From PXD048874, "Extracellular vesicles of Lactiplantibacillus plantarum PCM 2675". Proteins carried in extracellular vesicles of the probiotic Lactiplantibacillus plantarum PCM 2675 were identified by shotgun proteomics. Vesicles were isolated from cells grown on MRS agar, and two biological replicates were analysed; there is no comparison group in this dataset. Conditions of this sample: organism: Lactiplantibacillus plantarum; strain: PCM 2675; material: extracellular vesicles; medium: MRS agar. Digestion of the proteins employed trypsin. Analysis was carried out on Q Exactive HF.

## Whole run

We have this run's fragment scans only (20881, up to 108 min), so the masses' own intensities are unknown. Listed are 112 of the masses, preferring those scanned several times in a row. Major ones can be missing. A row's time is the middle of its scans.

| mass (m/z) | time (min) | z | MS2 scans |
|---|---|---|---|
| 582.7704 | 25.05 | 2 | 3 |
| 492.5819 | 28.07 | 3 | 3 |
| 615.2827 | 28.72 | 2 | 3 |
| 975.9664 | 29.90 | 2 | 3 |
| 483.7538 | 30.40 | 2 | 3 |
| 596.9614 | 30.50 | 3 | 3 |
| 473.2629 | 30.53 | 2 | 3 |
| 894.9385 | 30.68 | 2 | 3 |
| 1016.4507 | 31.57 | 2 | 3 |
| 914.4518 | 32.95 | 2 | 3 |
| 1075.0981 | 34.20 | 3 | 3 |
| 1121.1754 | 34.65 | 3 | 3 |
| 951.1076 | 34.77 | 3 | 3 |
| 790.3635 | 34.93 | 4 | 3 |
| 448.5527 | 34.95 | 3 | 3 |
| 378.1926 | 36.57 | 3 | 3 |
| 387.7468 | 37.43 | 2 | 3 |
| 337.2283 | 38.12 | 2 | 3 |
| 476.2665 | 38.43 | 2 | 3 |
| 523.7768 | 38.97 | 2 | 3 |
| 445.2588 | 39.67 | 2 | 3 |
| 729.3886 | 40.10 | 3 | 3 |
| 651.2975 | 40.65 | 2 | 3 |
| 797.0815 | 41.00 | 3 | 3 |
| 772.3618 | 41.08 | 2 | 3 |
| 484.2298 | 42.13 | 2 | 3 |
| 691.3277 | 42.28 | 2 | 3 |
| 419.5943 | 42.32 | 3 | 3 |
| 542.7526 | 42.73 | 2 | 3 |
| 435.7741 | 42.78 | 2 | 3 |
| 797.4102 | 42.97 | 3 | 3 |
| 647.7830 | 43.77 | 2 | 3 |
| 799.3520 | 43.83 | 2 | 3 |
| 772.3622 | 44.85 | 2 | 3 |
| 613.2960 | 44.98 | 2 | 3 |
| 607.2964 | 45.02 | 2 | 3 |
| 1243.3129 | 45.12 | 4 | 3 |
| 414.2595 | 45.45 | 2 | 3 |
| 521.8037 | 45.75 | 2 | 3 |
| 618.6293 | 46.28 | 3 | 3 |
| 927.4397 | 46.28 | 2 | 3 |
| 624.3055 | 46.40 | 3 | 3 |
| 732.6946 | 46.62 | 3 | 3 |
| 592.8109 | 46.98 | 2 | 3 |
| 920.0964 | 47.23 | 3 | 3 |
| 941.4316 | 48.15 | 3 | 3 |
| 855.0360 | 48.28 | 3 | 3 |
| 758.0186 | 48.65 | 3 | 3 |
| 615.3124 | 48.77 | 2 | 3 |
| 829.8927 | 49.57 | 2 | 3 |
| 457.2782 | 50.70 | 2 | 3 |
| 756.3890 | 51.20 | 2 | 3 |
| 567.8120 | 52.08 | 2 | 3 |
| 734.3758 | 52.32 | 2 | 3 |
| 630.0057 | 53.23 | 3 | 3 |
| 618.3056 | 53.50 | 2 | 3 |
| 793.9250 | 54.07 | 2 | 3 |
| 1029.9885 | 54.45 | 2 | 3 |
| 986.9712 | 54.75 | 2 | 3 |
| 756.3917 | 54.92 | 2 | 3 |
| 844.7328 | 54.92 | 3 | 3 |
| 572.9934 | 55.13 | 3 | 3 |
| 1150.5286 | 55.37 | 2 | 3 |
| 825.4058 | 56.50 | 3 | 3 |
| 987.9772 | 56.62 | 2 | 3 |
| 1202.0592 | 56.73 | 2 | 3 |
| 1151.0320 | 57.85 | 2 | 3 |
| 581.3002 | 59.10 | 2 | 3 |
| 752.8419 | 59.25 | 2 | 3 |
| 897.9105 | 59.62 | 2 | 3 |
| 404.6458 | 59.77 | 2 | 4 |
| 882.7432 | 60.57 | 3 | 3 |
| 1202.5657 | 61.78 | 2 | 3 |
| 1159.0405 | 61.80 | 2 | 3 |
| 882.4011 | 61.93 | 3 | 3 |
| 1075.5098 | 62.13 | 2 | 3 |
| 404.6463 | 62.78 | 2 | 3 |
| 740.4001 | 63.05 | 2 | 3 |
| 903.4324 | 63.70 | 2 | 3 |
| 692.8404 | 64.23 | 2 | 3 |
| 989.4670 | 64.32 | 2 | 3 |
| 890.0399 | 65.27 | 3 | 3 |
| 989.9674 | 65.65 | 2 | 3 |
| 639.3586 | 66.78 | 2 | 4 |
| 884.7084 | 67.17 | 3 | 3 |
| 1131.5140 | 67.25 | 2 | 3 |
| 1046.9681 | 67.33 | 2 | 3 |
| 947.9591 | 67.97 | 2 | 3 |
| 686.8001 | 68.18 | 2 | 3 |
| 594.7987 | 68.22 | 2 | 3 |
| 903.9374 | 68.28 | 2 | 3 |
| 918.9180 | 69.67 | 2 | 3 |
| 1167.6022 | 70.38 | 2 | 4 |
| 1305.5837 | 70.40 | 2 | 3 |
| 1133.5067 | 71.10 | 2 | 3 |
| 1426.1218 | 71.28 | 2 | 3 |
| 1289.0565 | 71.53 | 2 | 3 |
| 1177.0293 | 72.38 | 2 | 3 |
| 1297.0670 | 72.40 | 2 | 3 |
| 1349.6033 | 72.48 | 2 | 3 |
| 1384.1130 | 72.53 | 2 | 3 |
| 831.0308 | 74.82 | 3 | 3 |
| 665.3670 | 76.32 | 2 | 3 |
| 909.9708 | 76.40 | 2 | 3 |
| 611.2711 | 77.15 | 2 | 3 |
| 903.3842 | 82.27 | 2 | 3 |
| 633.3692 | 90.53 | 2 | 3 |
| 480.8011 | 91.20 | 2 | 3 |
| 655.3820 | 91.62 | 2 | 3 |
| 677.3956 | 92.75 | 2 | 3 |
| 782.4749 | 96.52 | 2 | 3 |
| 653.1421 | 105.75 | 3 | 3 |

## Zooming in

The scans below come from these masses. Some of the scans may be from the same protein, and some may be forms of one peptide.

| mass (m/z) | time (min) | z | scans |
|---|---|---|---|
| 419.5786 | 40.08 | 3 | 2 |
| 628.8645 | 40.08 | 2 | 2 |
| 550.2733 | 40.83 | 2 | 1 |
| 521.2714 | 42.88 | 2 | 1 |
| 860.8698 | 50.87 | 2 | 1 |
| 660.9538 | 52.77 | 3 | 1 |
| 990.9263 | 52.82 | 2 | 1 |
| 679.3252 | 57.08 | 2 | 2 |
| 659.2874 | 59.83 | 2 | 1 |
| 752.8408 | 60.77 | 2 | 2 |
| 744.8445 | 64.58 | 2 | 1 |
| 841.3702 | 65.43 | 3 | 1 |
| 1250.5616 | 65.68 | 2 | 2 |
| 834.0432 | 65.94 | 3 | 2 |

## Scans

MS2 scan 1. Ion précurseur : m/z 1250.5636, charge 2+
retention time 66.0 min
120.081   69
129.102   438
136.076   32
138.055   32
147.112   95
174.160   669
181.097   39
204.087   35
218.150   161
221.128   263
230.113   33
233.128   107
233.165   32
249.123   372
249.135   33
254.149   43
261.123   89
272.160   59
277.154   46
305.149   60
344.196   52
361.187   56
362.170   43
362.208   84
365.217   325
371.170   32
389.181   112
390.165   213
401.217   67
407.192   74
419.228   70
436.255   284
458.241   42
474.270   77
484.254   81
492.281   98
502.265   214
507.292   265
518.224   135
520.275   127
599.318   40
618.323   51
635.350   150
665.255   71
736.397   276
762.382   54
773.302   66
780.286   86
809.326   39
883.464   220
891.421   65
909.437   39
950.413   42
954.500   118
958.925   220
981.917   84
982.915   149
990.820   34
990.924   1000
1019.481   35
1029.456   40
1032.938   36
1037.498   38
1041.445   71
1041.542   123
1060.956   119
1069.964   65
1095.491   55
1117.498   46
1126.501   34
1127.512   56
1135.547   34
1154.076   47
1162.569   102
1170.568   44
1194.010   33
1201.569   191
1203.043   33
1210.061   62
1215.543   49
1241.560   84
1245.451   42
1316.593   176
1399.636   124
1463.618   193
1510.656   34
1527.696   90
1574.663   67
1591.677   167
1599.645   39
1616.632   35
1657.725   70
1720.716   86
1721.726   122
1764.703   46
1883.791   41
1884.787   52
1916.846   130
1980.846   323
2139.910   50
Assignments: 147.112: y1 | 218.150: y2 | 365.217: y3 | 436.255: y4 | 507.292: y5 | 635.350: y6 | 736.397: y7 | 883.464: y8 | 954.500: y9 | 1041.542: y10 | 1201.569: y11 | 1316.593: y12 | 1463.618: y13 | 1591.677: y14 | 1720.716: y15 | 1883.791: y16 | 1980.846: y17 | 990.924: y17 2+ | 1041.445: y18 2+ | 1069.964: y19 2+ | 1126.501: y20 2+ | 249.123: b2 | 362.208: b3 | 419.228: b4 | 520.275: b5 | 909.437: b8 | 1037.498: b9 | 129.102: y1-H2O | 618.323: y6-NH3 | 1399.636: y13-CH4SO | 1527.696: y14-CH4SO | 1574.663: y14-NH3 | 1916.846: y17-CH4SO | 958.925: y17-CH4SO 2+ | 981.917: y17-H2O 2+ | 1032.938: y18-NH3 2+ | 1060.956: y19-H2O 2+ | 1117.498: y20-H2O 2+ | 344.196: b3-H2O | 401.217: b4-H2O | 502.265: b5-H2O | 599.318: b6-H2O | 762.382: b7-H2O | 891.421: b8-H2O | 1019.481: b9-H2O | 1599.645: b14-H2O | 221.128: a2 | 492.281: a5 | 1241.560: p-H2O 2+ | 230.113: internal TQ | 233.128: internal PY-CO | 254.149: internal IGT-H2O | 261.123: internal PY | 272.160: internal IGT | 361.187: internal AAFA | 362.170: internal TPY | 390.165: internal PYE | 407.192: internal SAFT | 518.224: internal PYEQ | 665.255: internal PYEQM(+15.99) | 780.286: internal PYEQM(+15.99)D | 120.081: F immonium | 136.076: Y immonium | 1721.726: y15 13C | 1884.787: y16 13C
Candidate: TFIGTPYEQM(+15.99)DC(+57.02)SAFTQAAFAK 99%
Source protein: Gamma-D-glutamyl-meso-diaminopimelate peptidase (LPJSA22_03060, A0A1E3KWC1, Lactiplantibacillus plantarum)

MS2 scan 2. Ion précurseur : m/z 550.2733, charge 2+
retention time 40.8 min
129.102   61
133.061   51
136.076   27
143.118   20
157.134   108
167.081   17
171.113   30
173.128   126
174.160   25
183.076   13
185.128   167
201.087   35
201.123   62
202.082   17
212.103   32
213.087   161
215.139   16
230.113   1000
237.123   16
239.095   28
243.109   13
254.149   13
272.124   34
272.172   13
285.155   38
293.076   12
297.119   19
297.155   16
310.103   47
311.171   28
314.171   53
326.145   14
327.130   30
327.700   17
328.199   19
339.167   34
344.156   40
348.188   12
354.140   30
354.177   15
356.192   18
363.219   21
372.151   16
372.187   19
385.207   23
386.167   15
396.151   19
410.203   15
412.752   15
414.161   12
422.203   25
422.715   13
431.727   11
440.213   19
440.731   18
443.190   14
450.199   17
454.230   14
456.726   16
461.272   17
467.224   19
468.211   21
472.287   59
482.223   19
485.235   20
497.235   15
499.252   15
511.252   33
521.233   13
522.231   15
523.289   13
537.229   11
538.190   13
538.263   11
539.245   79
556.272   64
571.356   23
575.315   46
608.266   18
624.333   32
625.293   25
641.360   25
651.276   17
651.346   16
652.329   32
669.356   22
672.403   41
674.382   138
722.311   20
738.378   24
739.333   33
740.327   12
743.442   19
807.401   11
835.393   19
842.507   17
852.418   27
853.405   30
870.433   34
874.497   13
Assignments: 133.061: y1 | 230.113: y2 | 344.156: y3 | 185.128: b2 | 314.171: b3 | 385.207: b4 | 499.252: b5 | 556.272: b6 | 669.356: b7 | 870.433: b9 | 212.103: y2-H2O | 213.087: y2-NH3 | 326.145: y3-H2O | 327.130: y3-NH3 | 414.161: y4-NH3 | 482.223: b5-NH3 | 538.263: b6-H2O | 539.245: b6-NH3 | 651.346: b7-H2O | 652.329: b7-NH3 | 738.378: b8-H2O | 852.418: b9-H2O | 853.405: b9-NH3 | 157.134: a2 | 641.360: a7 | 143.118: internal GL-CO | 171.113: internal GL | 173.128: internal LS-CO | 183.076: internal AE-H2O | 201.087: internal AE | 201.123: internal LS | 202.082: internal SN | 243.109: internal ANG | 272.124: internal AEA | 285.155: internal NGL | 356.192: internal ANGL | 372.151: internal EANG | 372.187: internal NGLS | 386.167: internal AEAN
Candidate: IAEANGLSNPN 99%
Source protein: Gamma-D-glutamyl-meso-diaminopimelate peptidase (LPJSA22_03060, A0A1E3KWC1, Lactiplantibacillus plantarum)

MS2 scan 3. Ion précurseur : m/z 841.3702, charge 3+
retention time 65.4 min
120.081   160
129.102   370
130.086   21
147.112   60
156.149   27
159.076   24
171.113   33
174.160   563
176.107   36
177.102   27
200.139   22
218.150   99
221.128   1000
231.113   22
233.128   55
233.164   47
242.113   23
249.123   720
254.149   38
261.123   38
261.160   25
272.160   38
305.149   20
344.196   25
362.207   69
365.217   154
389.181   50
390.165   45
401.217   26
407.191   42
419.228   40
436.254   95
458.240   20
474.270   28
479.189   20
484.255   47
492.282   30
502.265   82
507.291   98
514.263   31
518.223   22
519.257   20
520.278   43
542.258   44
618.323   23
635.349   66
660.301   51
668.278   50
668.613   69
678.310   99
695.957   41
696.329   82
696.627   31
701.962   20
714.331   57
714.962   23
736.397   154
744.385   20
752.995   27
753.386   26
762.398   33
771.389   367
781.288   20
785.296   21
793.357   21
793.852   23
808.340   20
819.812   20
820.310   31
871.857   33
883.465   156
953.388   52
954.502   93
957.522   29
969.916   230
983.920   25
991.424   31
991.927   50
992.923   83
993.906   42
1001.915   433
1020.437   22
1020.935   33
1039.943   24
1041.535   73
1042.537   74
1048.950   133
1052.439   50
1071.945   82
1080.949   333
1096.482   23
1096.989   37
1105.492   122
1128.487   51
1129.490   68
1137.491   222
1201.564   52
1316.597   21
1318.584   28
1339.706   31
Compared with scan 1, this peptide measures about 21.98 Da heavier. Shared peaks include that scan's y4, y5, y6, y7, y8, y9, y10 and y11. Moved by the same mass, divided by the ion's charge: that scan's y17 2+ to 1001.915, y18 2+ to 1052.439, y19 2+ to 1080.949, y20 2+ to 1137.491.
Assignments: 147.112: y1 | 218.150: y2 | 365.217: y3 | 436.254: y4 | 507.291: y5 | 254.149: y5 2+ | 635.349: y6 | 736.397: y7 | 883.465: y8 | 954.502: y9 | 1041.535: y10 | 1201.564: y11 | 871.857: y15 2+ | 953.388: y16 2+ | 1001.915: y17 2+ | 1052.439: y18 2+ | 1080.949: y19 2+ | 1137.491: y20 2+ | 249.123: b2 | 362.207: b3 | 419.228: b4 | 520.278: b5 | 129.102: y1-H2O | 130.086: y1-NH3 | 200.139: y2-H2O | 618.323: y6-NH3 | 969.916: y17-CH4SO 2+ | 1020.437: y18-CH4SO 2+ | 1048.950: y19-CH4SO 2+ | 1071.945: y19-H2O 2+ | 1105.492: y20-CH4SO 2+ | 1128.487: y20-H2O 2+ | 231.113: b2-H2O | 344.196: b3-H2O | 401.217: b4-H2O | 502.265: b5-H2O | 221.128: a2 | 492.282: a5 | 159.076: internal GT | 171.113: internal IG | 233.128: internal PY-CO | 233.164: internal FI-CO | 261.123: internal PY | 261.160: internal FI | 272.160: internal IGT | 390.165: internal PYE | 407.191: internal SAFT | 518.223: internal PYEQ | 120.081: F immonium | 1020.935: y18-CH4SO 2+ 13C | 1042.537: y10 13C
Candidate: TFIGTPYEQM(+15.99)DC(+57.02)SAFTQAAFAK plus a sodium ion in place of a proton (+21.982 Da), site not determined 90%
Source protein: Gamma-D-glutamyl-meso-diaminopimelate peptidase (LPJSA22_03060, A0A1E3KWC1, Lactiplantibacillus plantarum)

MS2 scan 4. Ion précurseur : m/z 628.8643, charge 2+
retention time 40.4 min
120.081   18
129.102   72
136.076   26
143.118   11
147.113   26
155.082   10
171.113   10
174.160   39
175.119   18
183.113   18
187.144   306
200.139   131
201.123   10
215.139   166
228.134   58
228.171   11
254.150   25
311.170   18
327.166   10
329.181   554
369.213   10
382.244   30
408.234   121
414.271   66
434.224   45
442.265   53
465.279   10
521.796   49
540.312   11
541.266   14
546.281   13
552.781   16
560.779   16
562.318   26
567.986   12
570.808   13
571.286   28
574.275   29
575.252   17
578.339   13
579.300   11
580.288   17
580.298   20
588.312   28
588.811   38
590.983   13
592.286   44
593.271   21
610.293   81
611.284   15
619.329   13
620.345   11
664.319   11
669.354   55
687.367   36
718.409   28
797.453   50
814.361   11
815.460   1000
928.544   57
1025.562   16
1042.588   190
Assignments: 147.113: y1 | 434.224: y4 | 562.318: y5 | 718.409: y7 | 815.460: y8 | 408.234: y8 2+ | 928.544: y9 | 1042.588: y10 | 521.796: y10 2+ | 578.339: y11 2+ | 215.139: b2 | 329.181: b3 | 442.265: b4 | 129.102: y1-H2O | 797.453: y8-H2O | 1025.562: y10-NH3 | 311.170: b3-H2O | 187.144: a2 | 414.271: a4 | 620.345: p-NH3 2+ | 155.082: internal PG | 200.139: internal IN-CO | 228.134: internal IN | 228.171: internal VK | 254.150: internal PGV | 382.244: internal PGVK | 540.312: internal PGVKTG
Candidate: TINIPGVKTGEK 99%
Source protein: Gamma-D-glutamyl-meso-diaminopimelate peptidase (LPJSA22_03060, A0A1E3KWC1, Lactiplantibacillus plantarum)

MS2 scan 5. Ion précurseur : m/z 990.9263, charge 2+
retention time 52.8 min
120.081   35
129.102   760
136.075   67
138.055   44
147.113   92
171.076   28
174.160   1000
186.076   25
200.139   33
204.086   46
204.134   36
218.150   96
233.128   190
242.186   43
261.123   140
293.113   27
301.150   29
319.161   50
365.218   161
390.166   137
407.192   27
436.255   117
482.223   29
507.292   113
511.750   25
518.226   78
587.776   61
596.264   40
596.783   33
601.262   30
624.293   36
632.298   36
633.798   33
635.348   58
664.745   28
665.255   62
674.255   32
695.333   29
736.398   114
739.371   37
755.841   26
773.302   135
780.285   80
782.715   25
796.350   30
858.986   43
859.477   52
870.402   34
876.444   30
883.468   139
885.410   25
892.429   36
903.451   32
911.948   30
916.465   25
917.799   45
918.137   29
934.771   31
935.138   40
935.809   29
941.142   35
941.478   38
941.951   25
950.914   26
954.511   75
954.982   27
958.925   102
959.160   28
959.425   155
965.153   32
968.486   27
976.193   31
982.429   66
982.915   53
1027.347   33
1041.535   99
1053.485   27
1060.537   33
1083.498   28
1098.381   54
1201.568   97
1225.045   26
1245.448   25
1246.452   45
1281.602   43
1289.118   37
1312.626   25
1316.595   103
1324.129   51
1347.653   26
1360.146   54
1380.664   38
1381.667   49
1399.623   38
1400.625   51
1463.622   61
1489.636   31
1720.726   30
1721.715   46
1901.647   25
Against scan 1, this peptide measures about 519.27 Da lighter. Recurring here: that scan's y7, y8, y9, y10, y11, y12, y13 and y15. Shifted by that mass: scan 1's b8 to 390.166 (b3 here), b9 to 518.226 (b4 here).
Assignments: 147.113: y1 | 218.150: y2 | 365.218: y3 | 436.255: y4 | 507.292: y5 | 635.348: y6 | 736.398: y7 | 883.468: y8 | 954.511: y9 | 1041.535: y10 | 1201.568: y11 | 1316.595: y12 | 1463.622: y13 | 796.350: y14 2+ | 1720.726: y15 | 261.123: b2 | 390.166: b3 | 518.226: b4 | 665.255: b5 | 780.285: b6 | 1027.347: b8 | 1098.381: b9 | 1245.448: b10 | 129.102: y1-H2O | 200.139: y2-H2O | 1399.623: y13-CH4SO | 601.262: b5-CH4SO | 233.128: a2 | 958.925: p-CH4SO 2+ | 301.150: internal TQA | 407.192: internal SAFT | 120.081: F immonium | 136.075: Y immonium | 959.425: p-CH4SO 2+ 13C | 1400.625: y13-CH4SO 13C | 1721.715: y15 13C
Candidate: PYEQM(+15.99)DC(+57.02)SAFTQAAFAK 99%
Source protein: Gamma-D-glutamyl-meso-diaminopimelate peptidase (LPJSA22_03060, A0A1E3KWC1, Lactiplantibacillus plantarum)

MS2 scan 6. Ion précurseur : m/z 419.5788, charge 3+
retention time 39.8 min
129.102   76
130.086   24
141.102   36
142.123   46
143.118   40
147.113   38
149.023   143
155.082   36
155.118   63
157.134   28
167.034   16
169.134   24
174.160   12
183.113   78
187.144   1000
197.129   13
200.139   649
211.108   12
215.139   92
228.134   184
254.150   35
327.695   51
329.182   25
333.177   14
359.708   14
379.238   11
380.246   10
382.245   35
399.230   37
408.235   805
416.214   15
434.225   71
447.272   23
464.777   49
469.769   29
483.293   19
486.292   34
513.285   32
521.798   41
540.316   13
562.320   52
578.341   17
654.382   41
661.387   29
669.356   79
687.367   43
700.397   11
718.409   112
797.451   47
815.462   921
The same neutral mass as scan 4, in a different charge state. The peaks in common include that scan's y1, y4, y5, y7, y8, y8 2+, y10 2+ and y11 2+.
Assignments: 147.113: y1 | 333.177: y3 | 434.225: y4 | 562.320: y5 | 661.387: y6 | 718.409: y7 | 359.708: y7 2+ | 815.462: y8 | 408.235: y8 2+ | 464.777: y9 2+ | 521.798: y10 2+ | 578.341: y11 2+ | 215.139: b2 | 329.182: b3 | 129.102: y1-H2O | 130.086: y1-NH3 | 416.214: y4-H2O | 700.397: y7-H2O | 797.451: y8-H2O | 399.230: y8-H2O 2+ | 513.285: y10-NH3 2+ | 197.129: b2-H2O | 187.144: a2 | 155.082: internal PG | 200.139: internal IN-CO | 228.134: internal IN | 254.150: internal PGV | 382.245: internal PGVK | 483.293: internal PGVKT | 540.316: internal PGVKTG
Candidate: TINIPGVKTGEK 99%
Source protein: Gamma-D-glutamyl-meso-diaminopimelate peptidase (LPJSA22_03060, A0A1E3KWC1, Lactiplantibacillus plantarum)

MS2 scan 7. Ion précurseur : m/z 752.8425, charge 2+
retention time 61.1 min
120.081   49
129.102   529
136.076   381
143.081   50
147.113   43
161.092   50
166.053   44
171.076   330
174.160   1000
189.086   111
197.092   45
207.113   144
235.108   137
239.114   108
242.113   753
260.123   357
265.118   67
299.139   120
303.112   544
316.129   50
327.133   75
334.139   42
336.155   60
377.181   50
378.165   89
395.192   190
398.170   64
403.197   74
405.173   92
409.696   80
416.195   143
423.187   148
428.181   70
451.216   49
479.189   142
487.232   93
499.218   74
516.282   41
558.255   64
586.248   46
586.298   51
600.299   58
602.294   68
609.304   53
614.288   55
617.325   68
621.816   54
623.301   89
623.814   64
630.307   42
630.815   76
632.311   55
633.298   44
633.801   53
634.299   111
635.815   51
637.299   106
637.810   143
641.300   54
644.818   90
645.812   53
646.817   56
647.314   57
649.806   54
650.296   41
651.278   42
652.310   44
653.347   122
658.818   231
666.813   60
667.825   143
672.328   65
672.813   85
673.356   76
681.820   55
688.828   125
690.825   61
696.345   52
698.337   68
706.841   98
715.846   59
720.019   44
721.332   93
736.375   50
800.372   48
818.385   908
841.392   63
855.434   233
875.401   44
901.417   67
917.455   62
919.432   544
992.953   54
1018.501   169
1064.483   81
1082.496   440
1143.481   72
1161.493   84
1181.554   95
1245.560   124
Assignments: 166.053: y1 | 303.112: y2 | 416.195: y3 | 487.232: y4 | 634.299: y5 | 721.332: y6 | 818.385: y7 | 409.696: y7 2+ | 919.432: y8 | 1082.496: y9 | 1245.560: y10 | 189.086: b2 | 260.123: b3 | 423.187: b4 | 586.248: b5 | 239.114: y2-CH4SO | 800.372: y7-H2O | 855.434: y8-CH4SO | 901.417: y8-H2O | 451.216: y8-H2O 2+ | 1018.501: y9-CH4SO | 1064.483: y9-H2O | 1181.554: y10-CH4SO | 171.076: b2-H2O | 242.113: b3-H2O | 405.173: b4-H2O | 161.092: a2 | 395.192: a4 | 558.255: a5 | 207.113: internal AY-CO | 235.108: internal AY | 265.118: internal YT | 299.139: internal YY-CO | 327.133: internal YY | 336.155: internal TAY | 398.170: internal AYY | 403.197: internal PSFA | 428.181: internal YYT | 499.218: internal TAYY | 516.282: internal PSFAI | 120.081: F immonium | 136.076: Y immonium
Candidate: STAYYTPSFAIHM(+15.99) 99%
Source protein: Gamma-D-glutamyl-meso-diaminopimelate peptidase (LPJSA22_03060, A0A1E3KWC1, Lactiplantibacillus plantarum)

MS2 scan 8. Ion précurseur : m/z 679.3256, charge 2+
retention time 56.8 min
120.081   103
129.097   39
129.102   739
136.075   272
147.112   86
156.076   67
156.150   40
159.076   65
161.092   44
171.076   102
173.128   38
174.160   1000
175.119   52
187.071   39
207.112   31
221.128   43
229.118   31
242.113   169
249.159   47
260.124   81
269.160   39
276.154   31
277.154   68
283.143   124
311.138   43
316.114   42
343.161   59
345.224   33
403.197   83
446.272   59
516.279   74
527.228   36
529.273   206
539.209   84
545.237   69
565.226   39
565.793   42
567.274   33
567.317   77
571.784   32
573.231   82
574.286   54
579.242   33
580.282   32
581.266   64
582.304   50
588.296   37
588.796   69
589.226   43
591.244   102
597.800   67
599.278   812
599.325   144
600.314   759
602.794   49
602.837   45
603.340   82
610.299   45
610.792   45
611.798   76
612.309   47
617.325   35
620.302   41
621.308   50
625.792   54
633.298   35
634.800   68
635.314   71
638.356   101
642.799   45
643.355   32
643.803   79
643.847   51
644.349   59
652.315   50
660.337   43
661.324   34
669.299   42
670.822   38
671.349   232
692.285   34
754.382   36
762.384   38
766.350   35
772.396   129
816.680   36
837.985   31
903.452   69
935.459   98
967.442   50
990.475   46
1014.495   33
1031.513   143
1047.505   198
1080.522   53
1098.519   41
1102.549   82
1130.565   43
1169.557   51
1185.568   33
Against scan 7, this peptide measures about 147.03 Da lighter. Shared peaks include scan 7's b3. Shifted by that mass: scan 7's y2 to 156.076 (y1 here), y3 to 269.160 (y2 here), y7 to 671.349 (y6 here), y8 to 772.396 (y7 here), y9 to 935.459 (y8 here).
Assignments: 156.076: y1 | 269.160: y2 | 671.349: y6 | 772.396: y7 | 935.459: y8 | 1098.519: y9 | 1169.557: y10 | 260.124: b3 | 754.382: y7-H2O | 171.076: b2-H2O | 242.113: b3-H2O | 161.092: a2 | 120.081: F immonium | 136.075: Y immonium
Candidate: STAYYTPSFAIH 95%
Source protein: Gamma-D-glutamyl-meso-diaminopimelate peptidase (LPJSA22_03060, A0A1E3KWC1, Lactiplantibacillus plantarum)

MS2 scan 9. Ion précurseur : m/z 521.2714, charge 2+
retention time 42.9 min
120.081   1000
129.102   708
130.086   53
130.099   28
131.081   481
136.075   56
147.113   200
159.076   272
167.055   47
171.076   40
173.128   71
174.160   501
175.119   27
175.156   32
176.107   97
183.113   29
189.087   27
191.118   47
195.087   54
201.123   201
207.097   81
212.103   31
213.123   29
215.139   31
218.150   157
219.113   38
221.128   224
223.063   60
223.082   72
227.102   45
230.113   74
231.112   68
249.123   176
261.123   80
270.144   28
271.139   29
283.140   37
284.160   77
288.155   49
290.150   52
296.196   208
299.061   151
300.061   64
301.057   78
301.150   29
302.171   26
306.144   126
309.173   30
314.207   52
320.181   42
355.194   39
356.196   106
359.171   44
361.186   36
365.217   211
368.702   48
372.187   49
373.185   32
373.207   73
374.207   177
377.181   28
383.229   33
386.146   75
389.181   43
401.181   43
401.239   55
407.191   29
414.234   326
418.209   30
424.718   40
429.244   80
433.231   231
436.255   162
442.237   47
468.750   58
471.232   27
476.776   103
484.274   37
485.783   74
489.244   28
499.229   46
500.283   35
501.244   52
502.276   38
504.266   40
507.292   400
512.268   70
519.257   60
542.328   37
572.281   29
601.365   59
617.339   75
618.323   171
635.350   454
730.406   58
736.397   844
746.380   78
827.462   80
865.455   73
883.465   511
Compared with scan 5, this peptide measures about 939.31 Da lighter. Shared peaks include scan 5's y1, y2, y3, y4, y5, y6, y7 and y8. Moved by the same mass: scan 5's b9 to 159.076 (b2 here), b10 to 306.144 (b3 here).
Assignments: 147.113: y1 | 218.150: y2 | 365.217: y3 | 436.255: y4 | 507.292: y5 | 635.350: y6 | 736.397: y7 | 368.702: y7 2+ | 883.465: y8 | 442.237: y8 2+ | 159.076: b2 | 306.144: b3 | 407.191: b4 | 129.102: y1-H2O | 130.086: y1-NH3 | 201.123: y2-NH3 | 618.323: y6-NH3 | 865.455: y8-H2O | 433.231: y8-H2O 2+ | 468.750: y9-H2O 2+ | 389.181: b4-H2O | 131.081: a2 | 512.268: p-H2O 2+ | 191.118: internal AF-CO | 212.103: internal TQ-H2O | 219.113: internal AF | 221.128: internal FT-CO | 230.113: internal TQ | 231.112: internal FT-H2O | 249.123: internal FT | 271.139: internal QAA | 283.140: internal TQA-H2O | 290.150: internal AAF | 301.150: internal TQA | 359.171: internal FTQ-H2O | 361.186: internal AAFA | 372.187: internal TQAA | 377.181: internal FTQ | 418.209: internal QAAF | 120.081: F immonium
Candidate: SAFTQAAFAK 99%
Source protein: Gamma-D-glutamyl-meso-diaminopimelate peptidase (LPJSA22_03060, A0A1E3KWC1, Lactiplantibacillus plantarum)

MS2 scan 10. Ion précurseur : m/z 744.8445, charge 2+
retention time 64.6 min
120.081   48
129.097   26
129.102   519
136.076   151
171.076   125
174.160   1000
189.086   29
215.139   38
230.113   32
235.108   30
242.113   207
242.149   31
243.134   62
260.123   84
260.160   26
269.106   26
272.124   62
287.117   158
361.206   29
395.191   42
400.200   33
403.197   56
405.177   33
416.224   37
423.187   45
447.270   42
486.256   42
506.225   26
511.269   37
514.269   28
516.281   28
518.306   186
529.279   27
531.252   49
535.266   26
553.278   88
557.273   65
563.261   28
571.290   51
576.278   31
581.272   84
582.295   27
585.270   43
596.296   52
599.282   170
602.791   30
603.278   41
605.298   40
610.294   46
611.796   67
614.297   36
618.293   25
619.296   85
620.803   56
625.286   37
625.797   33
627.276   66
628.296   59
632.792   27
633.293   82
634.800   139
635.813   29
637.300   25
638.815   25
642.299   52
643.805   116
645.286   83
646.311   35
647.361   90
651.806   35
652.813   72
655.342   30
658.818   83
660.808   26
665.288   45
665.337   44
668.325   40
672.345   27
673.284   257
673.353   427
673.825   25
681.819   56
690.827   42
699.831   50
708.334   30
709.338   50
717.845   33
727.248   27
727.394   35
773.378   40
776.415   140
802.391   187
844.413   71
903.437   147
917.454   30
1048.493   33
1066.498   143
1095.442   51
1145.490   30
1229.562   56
Compared with scan 7, this peptide measures about 16.00 Da lighter. Shared peaks include that scan's b2, b3 and b4. Shifted by that mass: that scan's y2 to 287.117, y3 to 400.200, y7 to 802.391, y8 to 903.437, y9 to 1066.498.
Assignments: 287.117: y2 | 400.200: y3 | 802.391: y7 | 903.437: y8 | 1066.498: y9 | 1229.562: y10 | 189.086: b2 | 260.123: b3 | 423.187: b4 | 269.106: y2-H2O | 1048.493: y9-H2O | 171.076: b2-H2O | 242.113: b3-H2O | 405.177: b4-H2O | 395.191: a4 | 120.081: F immonium | 136.076: Y immonium
Candidate: STAYYTPSFAIHM 99%
Source protein: Gamma-D-glutamyl-meso-diaminopimelate peptidase (LPJSA22_03060, A0A1E3KWC1, Lactiplantibacillus plantarum)

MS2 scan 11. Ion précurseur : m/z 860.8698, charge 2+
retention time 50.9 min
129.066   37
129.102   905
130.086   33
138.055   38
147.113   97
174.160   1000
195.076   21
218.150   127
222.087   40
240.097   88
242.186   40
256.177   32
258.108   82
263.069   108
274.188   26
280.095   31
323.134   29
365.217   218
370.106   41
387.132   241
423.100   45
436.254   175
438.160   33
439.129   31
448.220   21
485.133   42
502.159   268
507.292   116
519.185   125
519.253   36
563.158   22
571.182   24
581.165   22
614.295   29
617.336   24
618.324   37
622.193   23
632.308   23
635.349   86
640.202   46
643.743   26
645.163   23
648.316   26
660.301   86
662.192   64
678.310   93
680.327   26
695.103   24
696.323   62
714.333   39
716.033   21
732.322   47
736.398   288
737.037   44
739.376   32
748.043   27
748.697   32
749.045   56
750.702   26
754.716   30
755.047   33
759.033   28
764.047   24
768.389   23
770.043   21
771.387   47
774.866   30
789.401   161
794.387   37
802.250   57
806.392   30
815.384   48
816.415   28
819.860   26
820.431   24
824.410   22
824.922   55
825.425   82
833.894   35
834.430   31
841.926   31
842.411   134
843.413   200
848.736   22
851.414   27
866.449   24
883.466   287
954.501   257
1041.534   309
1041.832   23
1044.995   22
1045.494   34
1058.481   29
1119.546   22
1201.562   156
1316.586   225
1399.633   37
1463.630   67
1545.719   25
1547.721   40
Relative to scan 5, the neutral mass is about 260.11 Da lighter. Shared peaks include scan 5's y6, y7, y8, y9, y10, y11, y12 and y13. Shifted by that mass: that scan's b4 to 258.108 (b2 here).
Assignments: 147.113: y1 | 218.150: y2 | 365.217: y3 | 436.254: y4 | 507.292: y5 | 635.349: y6 | 736.398: y7 | 883.466: y8 | 954.501: y9 | 1041.534: y10 | 1201.562: y11 | 1316.586: y12 | 1463.630: y13 | 732.322: y13 2+ | 258.108: b2 | 129.102: y1-H2O | 130.086: y1-NH3 | 618.324: y6-NH3 | 1399.633: y13-CH4SO | 240.097: b2-H2O | 387.132: b3-H2O | 502.159: b4-H2O | 662.192: b5-H2O | 423.100: internal M(+15.99)DC(+57.02) | 448.220: internal AFTQ
Candidate: EQM(+15.99)DC(+57.02)SAFTQAAFAK 99%
Source protein: Gamma-D-glutamyl-meso-diaminopimelate peptidase (LPJSA22_03060, A0A1E3KWC1, Lactiplantibacillus plantarum)

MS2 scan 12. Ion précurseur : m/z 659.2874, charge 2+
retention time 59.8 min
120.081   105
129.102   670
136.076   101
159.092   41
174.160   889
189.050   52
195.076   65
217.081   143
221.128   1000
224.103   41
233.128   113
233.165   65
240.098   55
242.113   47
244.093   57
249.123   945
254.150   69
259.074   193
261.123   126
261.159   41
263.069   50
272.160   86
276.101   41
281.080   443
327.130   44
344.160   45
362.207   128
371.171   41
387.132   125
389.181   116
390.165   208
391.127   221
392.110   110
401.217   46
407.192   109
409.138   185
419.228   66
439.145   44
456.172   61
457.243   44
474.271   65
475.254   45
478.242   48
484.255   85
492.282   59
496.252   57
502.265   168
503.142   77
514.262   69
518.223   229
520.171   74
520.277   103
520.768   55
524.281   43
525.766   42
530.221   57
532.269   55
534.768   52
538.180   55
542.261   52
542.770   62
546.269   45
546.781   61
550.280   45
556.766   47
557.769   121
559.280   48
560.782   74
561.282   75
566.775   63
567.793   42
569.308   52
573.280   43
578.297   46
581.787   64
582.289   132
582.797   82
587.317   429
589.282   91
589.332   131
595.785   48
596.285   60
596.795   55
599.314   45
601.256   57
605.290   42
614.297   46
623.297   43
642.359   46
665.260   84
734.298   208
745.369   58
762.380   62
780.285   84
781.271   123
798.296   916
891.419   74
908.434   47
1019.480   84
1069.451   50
Relative to scan 1, this peptide measures about 1182.55 Da lighter. Recurring here: scan 1's b2, b3, b4 and b5. Moved by the same mass: that scan's y17 to 798.296 (y6 here).
Assignments: 281.080: y2 | 409.138: y3 | 538.180: y4 | 798.296: y6 | 1069.451: y9 | 249.123: b2 | 362.207: b3 | 419.228: b4 | 520.277: b5 | 217.081: y2-CH4SO | 263.069: y2-H2O | 391.127: y3-H2O | 392.110: y3-NH3 | 520.171: y4-H2O | 734.298: y6-CH4SO | 780.285: y6-H2O | 781.271: y6-NH3 | 401.217: b4-H2O | 502.265: b5-H2O | 599.314: b6-H2O | 762.380: b7-H2O | 891.419: b8-H2O | 1019.480: b9-H2O | 221.128: a2 | 492.282: a5 | 233.128: internal PY-CO | 233.165: internal FI-CO | 254.150: internal IGT-H2O | 261.123: internal PY | 261.159: internal FI | 272.160: internal IGT | 276.101: internal QM(+15.99) | 390.165: internal PYE | 518.223: internal PYEQ | 665.260: internal PYEQM(+15.99) | 120.081: F immonium | 136.076: Y immonium
Candidate: TFIGTPYEQM(+15.99)D 99%
Source protein: Gamma-D-glutamyl-meso-diaminopimelate peptidase (LPJSA22_03060, A0A1E3KWC1, Lactiplantibacillus plantarum)

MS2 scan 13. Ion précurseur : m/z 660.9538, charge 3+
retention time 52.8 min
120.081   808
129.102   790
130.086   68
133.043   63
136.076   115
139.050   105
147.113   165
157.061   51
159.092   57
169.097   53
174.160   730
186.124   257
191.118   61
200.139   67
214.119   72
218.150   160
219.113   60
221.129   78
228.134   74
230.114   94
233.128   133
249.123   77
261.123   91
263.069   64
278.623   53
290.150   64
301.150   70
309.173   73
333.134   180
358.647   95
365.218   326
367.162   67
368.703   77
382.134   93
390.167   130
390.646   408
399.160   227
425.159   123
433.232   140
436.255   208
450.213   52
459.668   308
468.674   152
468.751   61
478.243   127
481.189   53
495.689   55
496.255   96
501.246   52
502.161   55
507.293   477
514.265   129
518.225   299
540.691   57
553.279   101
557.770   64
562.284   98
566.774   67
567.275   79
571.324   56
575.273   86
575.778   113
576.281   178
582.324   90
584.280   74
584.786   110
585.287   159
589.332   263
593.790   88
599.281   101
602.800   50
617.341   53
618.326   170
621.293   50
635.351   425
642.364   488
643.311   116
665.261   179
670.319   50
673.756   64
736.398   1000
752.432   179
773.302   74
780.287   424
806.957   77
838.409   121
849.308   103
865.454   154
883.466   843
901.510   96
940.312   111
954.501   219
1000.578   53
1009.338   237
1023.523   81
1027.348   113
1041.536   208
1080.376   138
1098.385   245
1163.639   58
The same neutral mass as scan 5, in a different charge state and at about the same time. The peaks in common include scan 5's y3, y4, y5, y6, y7, y8, y9 and y10.
Assignments: 147.113: y1 | 218.150: y2 | 365.218: y3 | 436.255: y4 | 507.293: y5 | 635.351: y6 | 736.398: y7 | 368.703: y7 2+ | 883.466: y8 | 954.501: y9 | 1041.536: y10 | 261.123: b2 | 390.167: b3 | 518.225: b4 | 665.261: b5 | 780.287: b6 | 940.312: b7 | 1027.348: b8 | 1098.385: b9 | 129.102: y1-H2O | 130.086: y1-NH3 | 200.139: y2-H2O | 618.326: y6-NH3 | 865.454: y8-H2O | 433.232: y8-H2O 2+ | 468.751: y9-H2O 2+ | 1023.523: y10-H2O | 1009.338: b8-H2O | 1080.376: b9-H2O | 233.128: a2 | 191.118: internal AF-CO | 219.113: internal AF | 221.129: internal FT-CO | 230.114: internal TQ | 249.123: internal FT | 263.069: internal M(+15.99)D | 290.150: internal AAF | 301.150: internal TQA | 120.081: F immonium | 133.043: C(cam) immonium | 136.076: Y immonium
Candidate: PYEQM(+15.99)DC(+57.02)SAFTQAAFAK 99%
Source protein: Gamma-D-glutamyl-meso-diaminopimelate peptidase (LPJSA22_03060, A0A1E3KWC1, Lactiplantibacillus plantarum)

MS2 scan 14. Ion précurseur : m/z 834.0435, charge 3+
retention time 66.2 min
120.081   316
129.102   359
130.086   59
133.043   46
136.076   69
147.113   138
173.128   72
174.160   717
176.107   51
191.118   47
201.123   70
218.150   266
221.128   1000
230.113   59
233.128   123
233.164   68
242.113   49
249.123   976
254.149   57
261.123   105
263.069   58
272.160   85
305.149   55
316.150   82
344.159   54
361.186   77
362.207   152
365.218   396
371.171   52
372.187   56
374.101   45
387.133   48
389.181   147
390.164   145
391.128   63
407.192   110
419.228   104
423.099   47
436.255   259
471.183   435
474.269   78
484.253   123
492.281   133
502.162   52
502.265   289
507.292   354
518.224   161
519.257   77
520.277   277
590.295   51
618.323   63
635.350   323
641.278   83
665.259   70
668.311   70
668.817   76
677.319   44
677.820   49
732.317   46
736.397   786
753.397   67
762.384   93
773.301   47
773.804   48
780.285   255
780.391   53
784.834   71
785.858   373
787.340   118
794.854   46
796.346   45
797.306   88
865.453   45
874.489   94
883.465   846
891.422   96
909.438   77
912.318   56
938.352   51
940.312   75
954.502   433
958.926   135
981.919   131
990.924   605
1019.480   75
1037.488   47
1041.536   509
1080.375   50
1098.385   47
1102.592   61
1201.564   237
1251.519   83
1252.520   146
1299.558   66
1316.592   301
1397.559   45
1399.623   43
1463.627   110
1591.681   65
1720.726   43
The same neutral mass as scan 1, at another charge and at about the same time. Recurring here: that scan's y9, y10, y11, y12, y13, y14, y15 and y17 2+.
Assignments: 147.113: y1 | 218.150: y2 | 365.218: y3 | 436.255: y4 | 507.292: y5 | 254.149: y5 2+ | 635.350: y6 | 736.397: y7 | 883.465: y8 | 954.502: y9 | 1041.536: y10 | 1201.564: y11 | 1316.592: y12 | 1463.627: y13 | 732.317: y13 2+ | 1591.681: y14 | 796.346: y14 2+ | 1720.726: y15 | 990.924: y17 2+ | 249.123: b2 | 362.207: b3 | 419.228: b4 | 520.277: b5 | 780.391: b7 | 909.438: b8 | 1037.488: b9 | 1299.558: b11 | 129.102: y1-H2O | 130.086: y1-NH3 | 201.123: y2-NH3 | 618.323: y6-NH3 | 865.453: y8-H2O | 1399.623: y13-CH4SO | 787.340: y14-H2O 2+ | 958.926: y17-CH4SO 2+ | 981.919: y17-H2O 2+ | 502.265: b5-H2O | 762.384: b7-H2O | 891.422: b8-H2O | 1019.480: b9-H2O | 221.128: a2 | 492.281: a5 | 230.113: internal TQ | 233.128: internal PY-CO | 261.123: internal PY | 263.069: internal M(+15.99)D | 272.160: internal IGT | 361.186: internal AAFA | 372.187: internal TQAA | 390.164: internal PYE | 391.128: internal QM(+15.99)D | 407.192: internal SAFT | 423.099: internal M(+15.99)DC(+57.02) | 518.224: internal PYEQ | 665.259: internal PYEQM(+15.99) | 780.285: internal PYEQM(+15.99)D | 120.081: F immonium | 133.043: C(cam) immonium | 136.076: Y immonium
Candidate: TFIGTPYEQM(+15.99)DC(+57.02)SAFTQAAFAK 99%
Source protein: Gamma-D-glutamyl-meso-diaminopimelate peptidase (LPJSA22_03060, A0A1E3KWC1, Lactiplantibacillus plantarum)

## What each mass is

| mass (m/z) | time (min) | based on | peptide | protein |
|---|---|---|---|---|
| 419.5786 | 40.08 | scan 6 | TINIPGVKTGEK | Gamma-D-glutamyl-meso-diaminopimelate peptidase (A0A1E3KWC1) |
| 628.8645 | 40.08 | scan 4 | TINIPGVKTGEK | Gamma-D-glutamyl-meso-diaminopimelate peptidase (A0A1E3KWC1) |
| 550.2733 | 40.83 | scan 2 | IAEANGLSNPN | Gamma-D-glutamyl-meso-diaminopimelate peptidase (A0A1E3KWC1) |
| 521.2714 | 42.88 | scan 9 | SAFTQAAFAK | Gamma-D-glutamyl-meso-diaminopimelate peptidase (A0A1E3KWC1) |
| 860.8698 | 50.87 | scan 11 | EQM(+15.99)DC(+57.02)SAFTQAAFAK | Gamma-D-glutamyl-meso-diaminopimelate peptidase (A0A1E3KWC1) |
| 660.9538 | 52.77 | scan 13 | PYEQM(+15.99)DC(+57.02)SAFTQAAFAK | Gamma-D-glutamyl-meso-diaminopimelate peptidase (A0A1E3KWC1) |
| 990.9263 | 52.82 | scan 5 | PYEQM(+15.99)DC(+57.02)SAFTQAAFAK | Gamma-D-glutamyl-meso-diaminopimelate peptidase (A0A1E3KWC1) |
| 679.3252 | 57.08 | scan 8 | STAYYTPSFAIH | Gamma-D-glutamyl-meso-diaminopimelate peptidase (A0A1E3KWC1) |
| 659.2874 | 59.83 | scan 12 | TFIGTPYEQM(+15.99)D | Gamma-D-glutamyl-meso-diaminopimelate peptidase (A0A1E3KWC1) |
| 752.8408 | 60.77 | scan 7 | STAYYTPSFAIHM(+15.99) | Gamma-D-glutamyl-meso-diaminopimelate peptidase (A0A1E3KWC1) |
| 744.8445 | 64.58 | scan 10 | STAYYTPSFAIHM | Gamma-D-glutamyl-meso-diaminopimelate peptidase (A0A1E3KWC1) |
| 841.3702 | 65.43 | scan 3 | TFIGTPYEQM(+15.99)DC(+57.02)SAFTQAAFAK with a sodium ion in place of a proton (+21.982 Da); the site is not settled | Gamma-D-glutamyl-meso-diaminopimelate peptidase (A0A1E3KWC1) |
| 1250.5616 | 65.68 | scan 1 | TFIGTPYEQM(+15.99)DC(+57.02)SAFTQAAFAK | Gamma-D-glutamyl-meso-diaminopimelate peptidase (A0A1E3KWC1) |
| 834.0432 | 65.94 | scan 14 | TFIGTPYEQM(+15.99)DC(+57.02)SAFTQAAFAK | Gamma-D-glutamyl-meso-diaminopimelate peptidase (A0A1E3KWC1) |

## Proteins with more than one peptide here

- Scans 1, 2, 3, 4, 5, 6, 7, 8, 9, 10, 11, 12, 13 and 14: 9 peptides of Gamma-D-glutamyl-meso-diaminopimelate peptidase (LPJSA22_03060, A0A1E3KWC1, Lactiplantibacillus plantarum). These scans cover residues 53-63, 70-81, 258-279 and 343-355 of its 355 residues.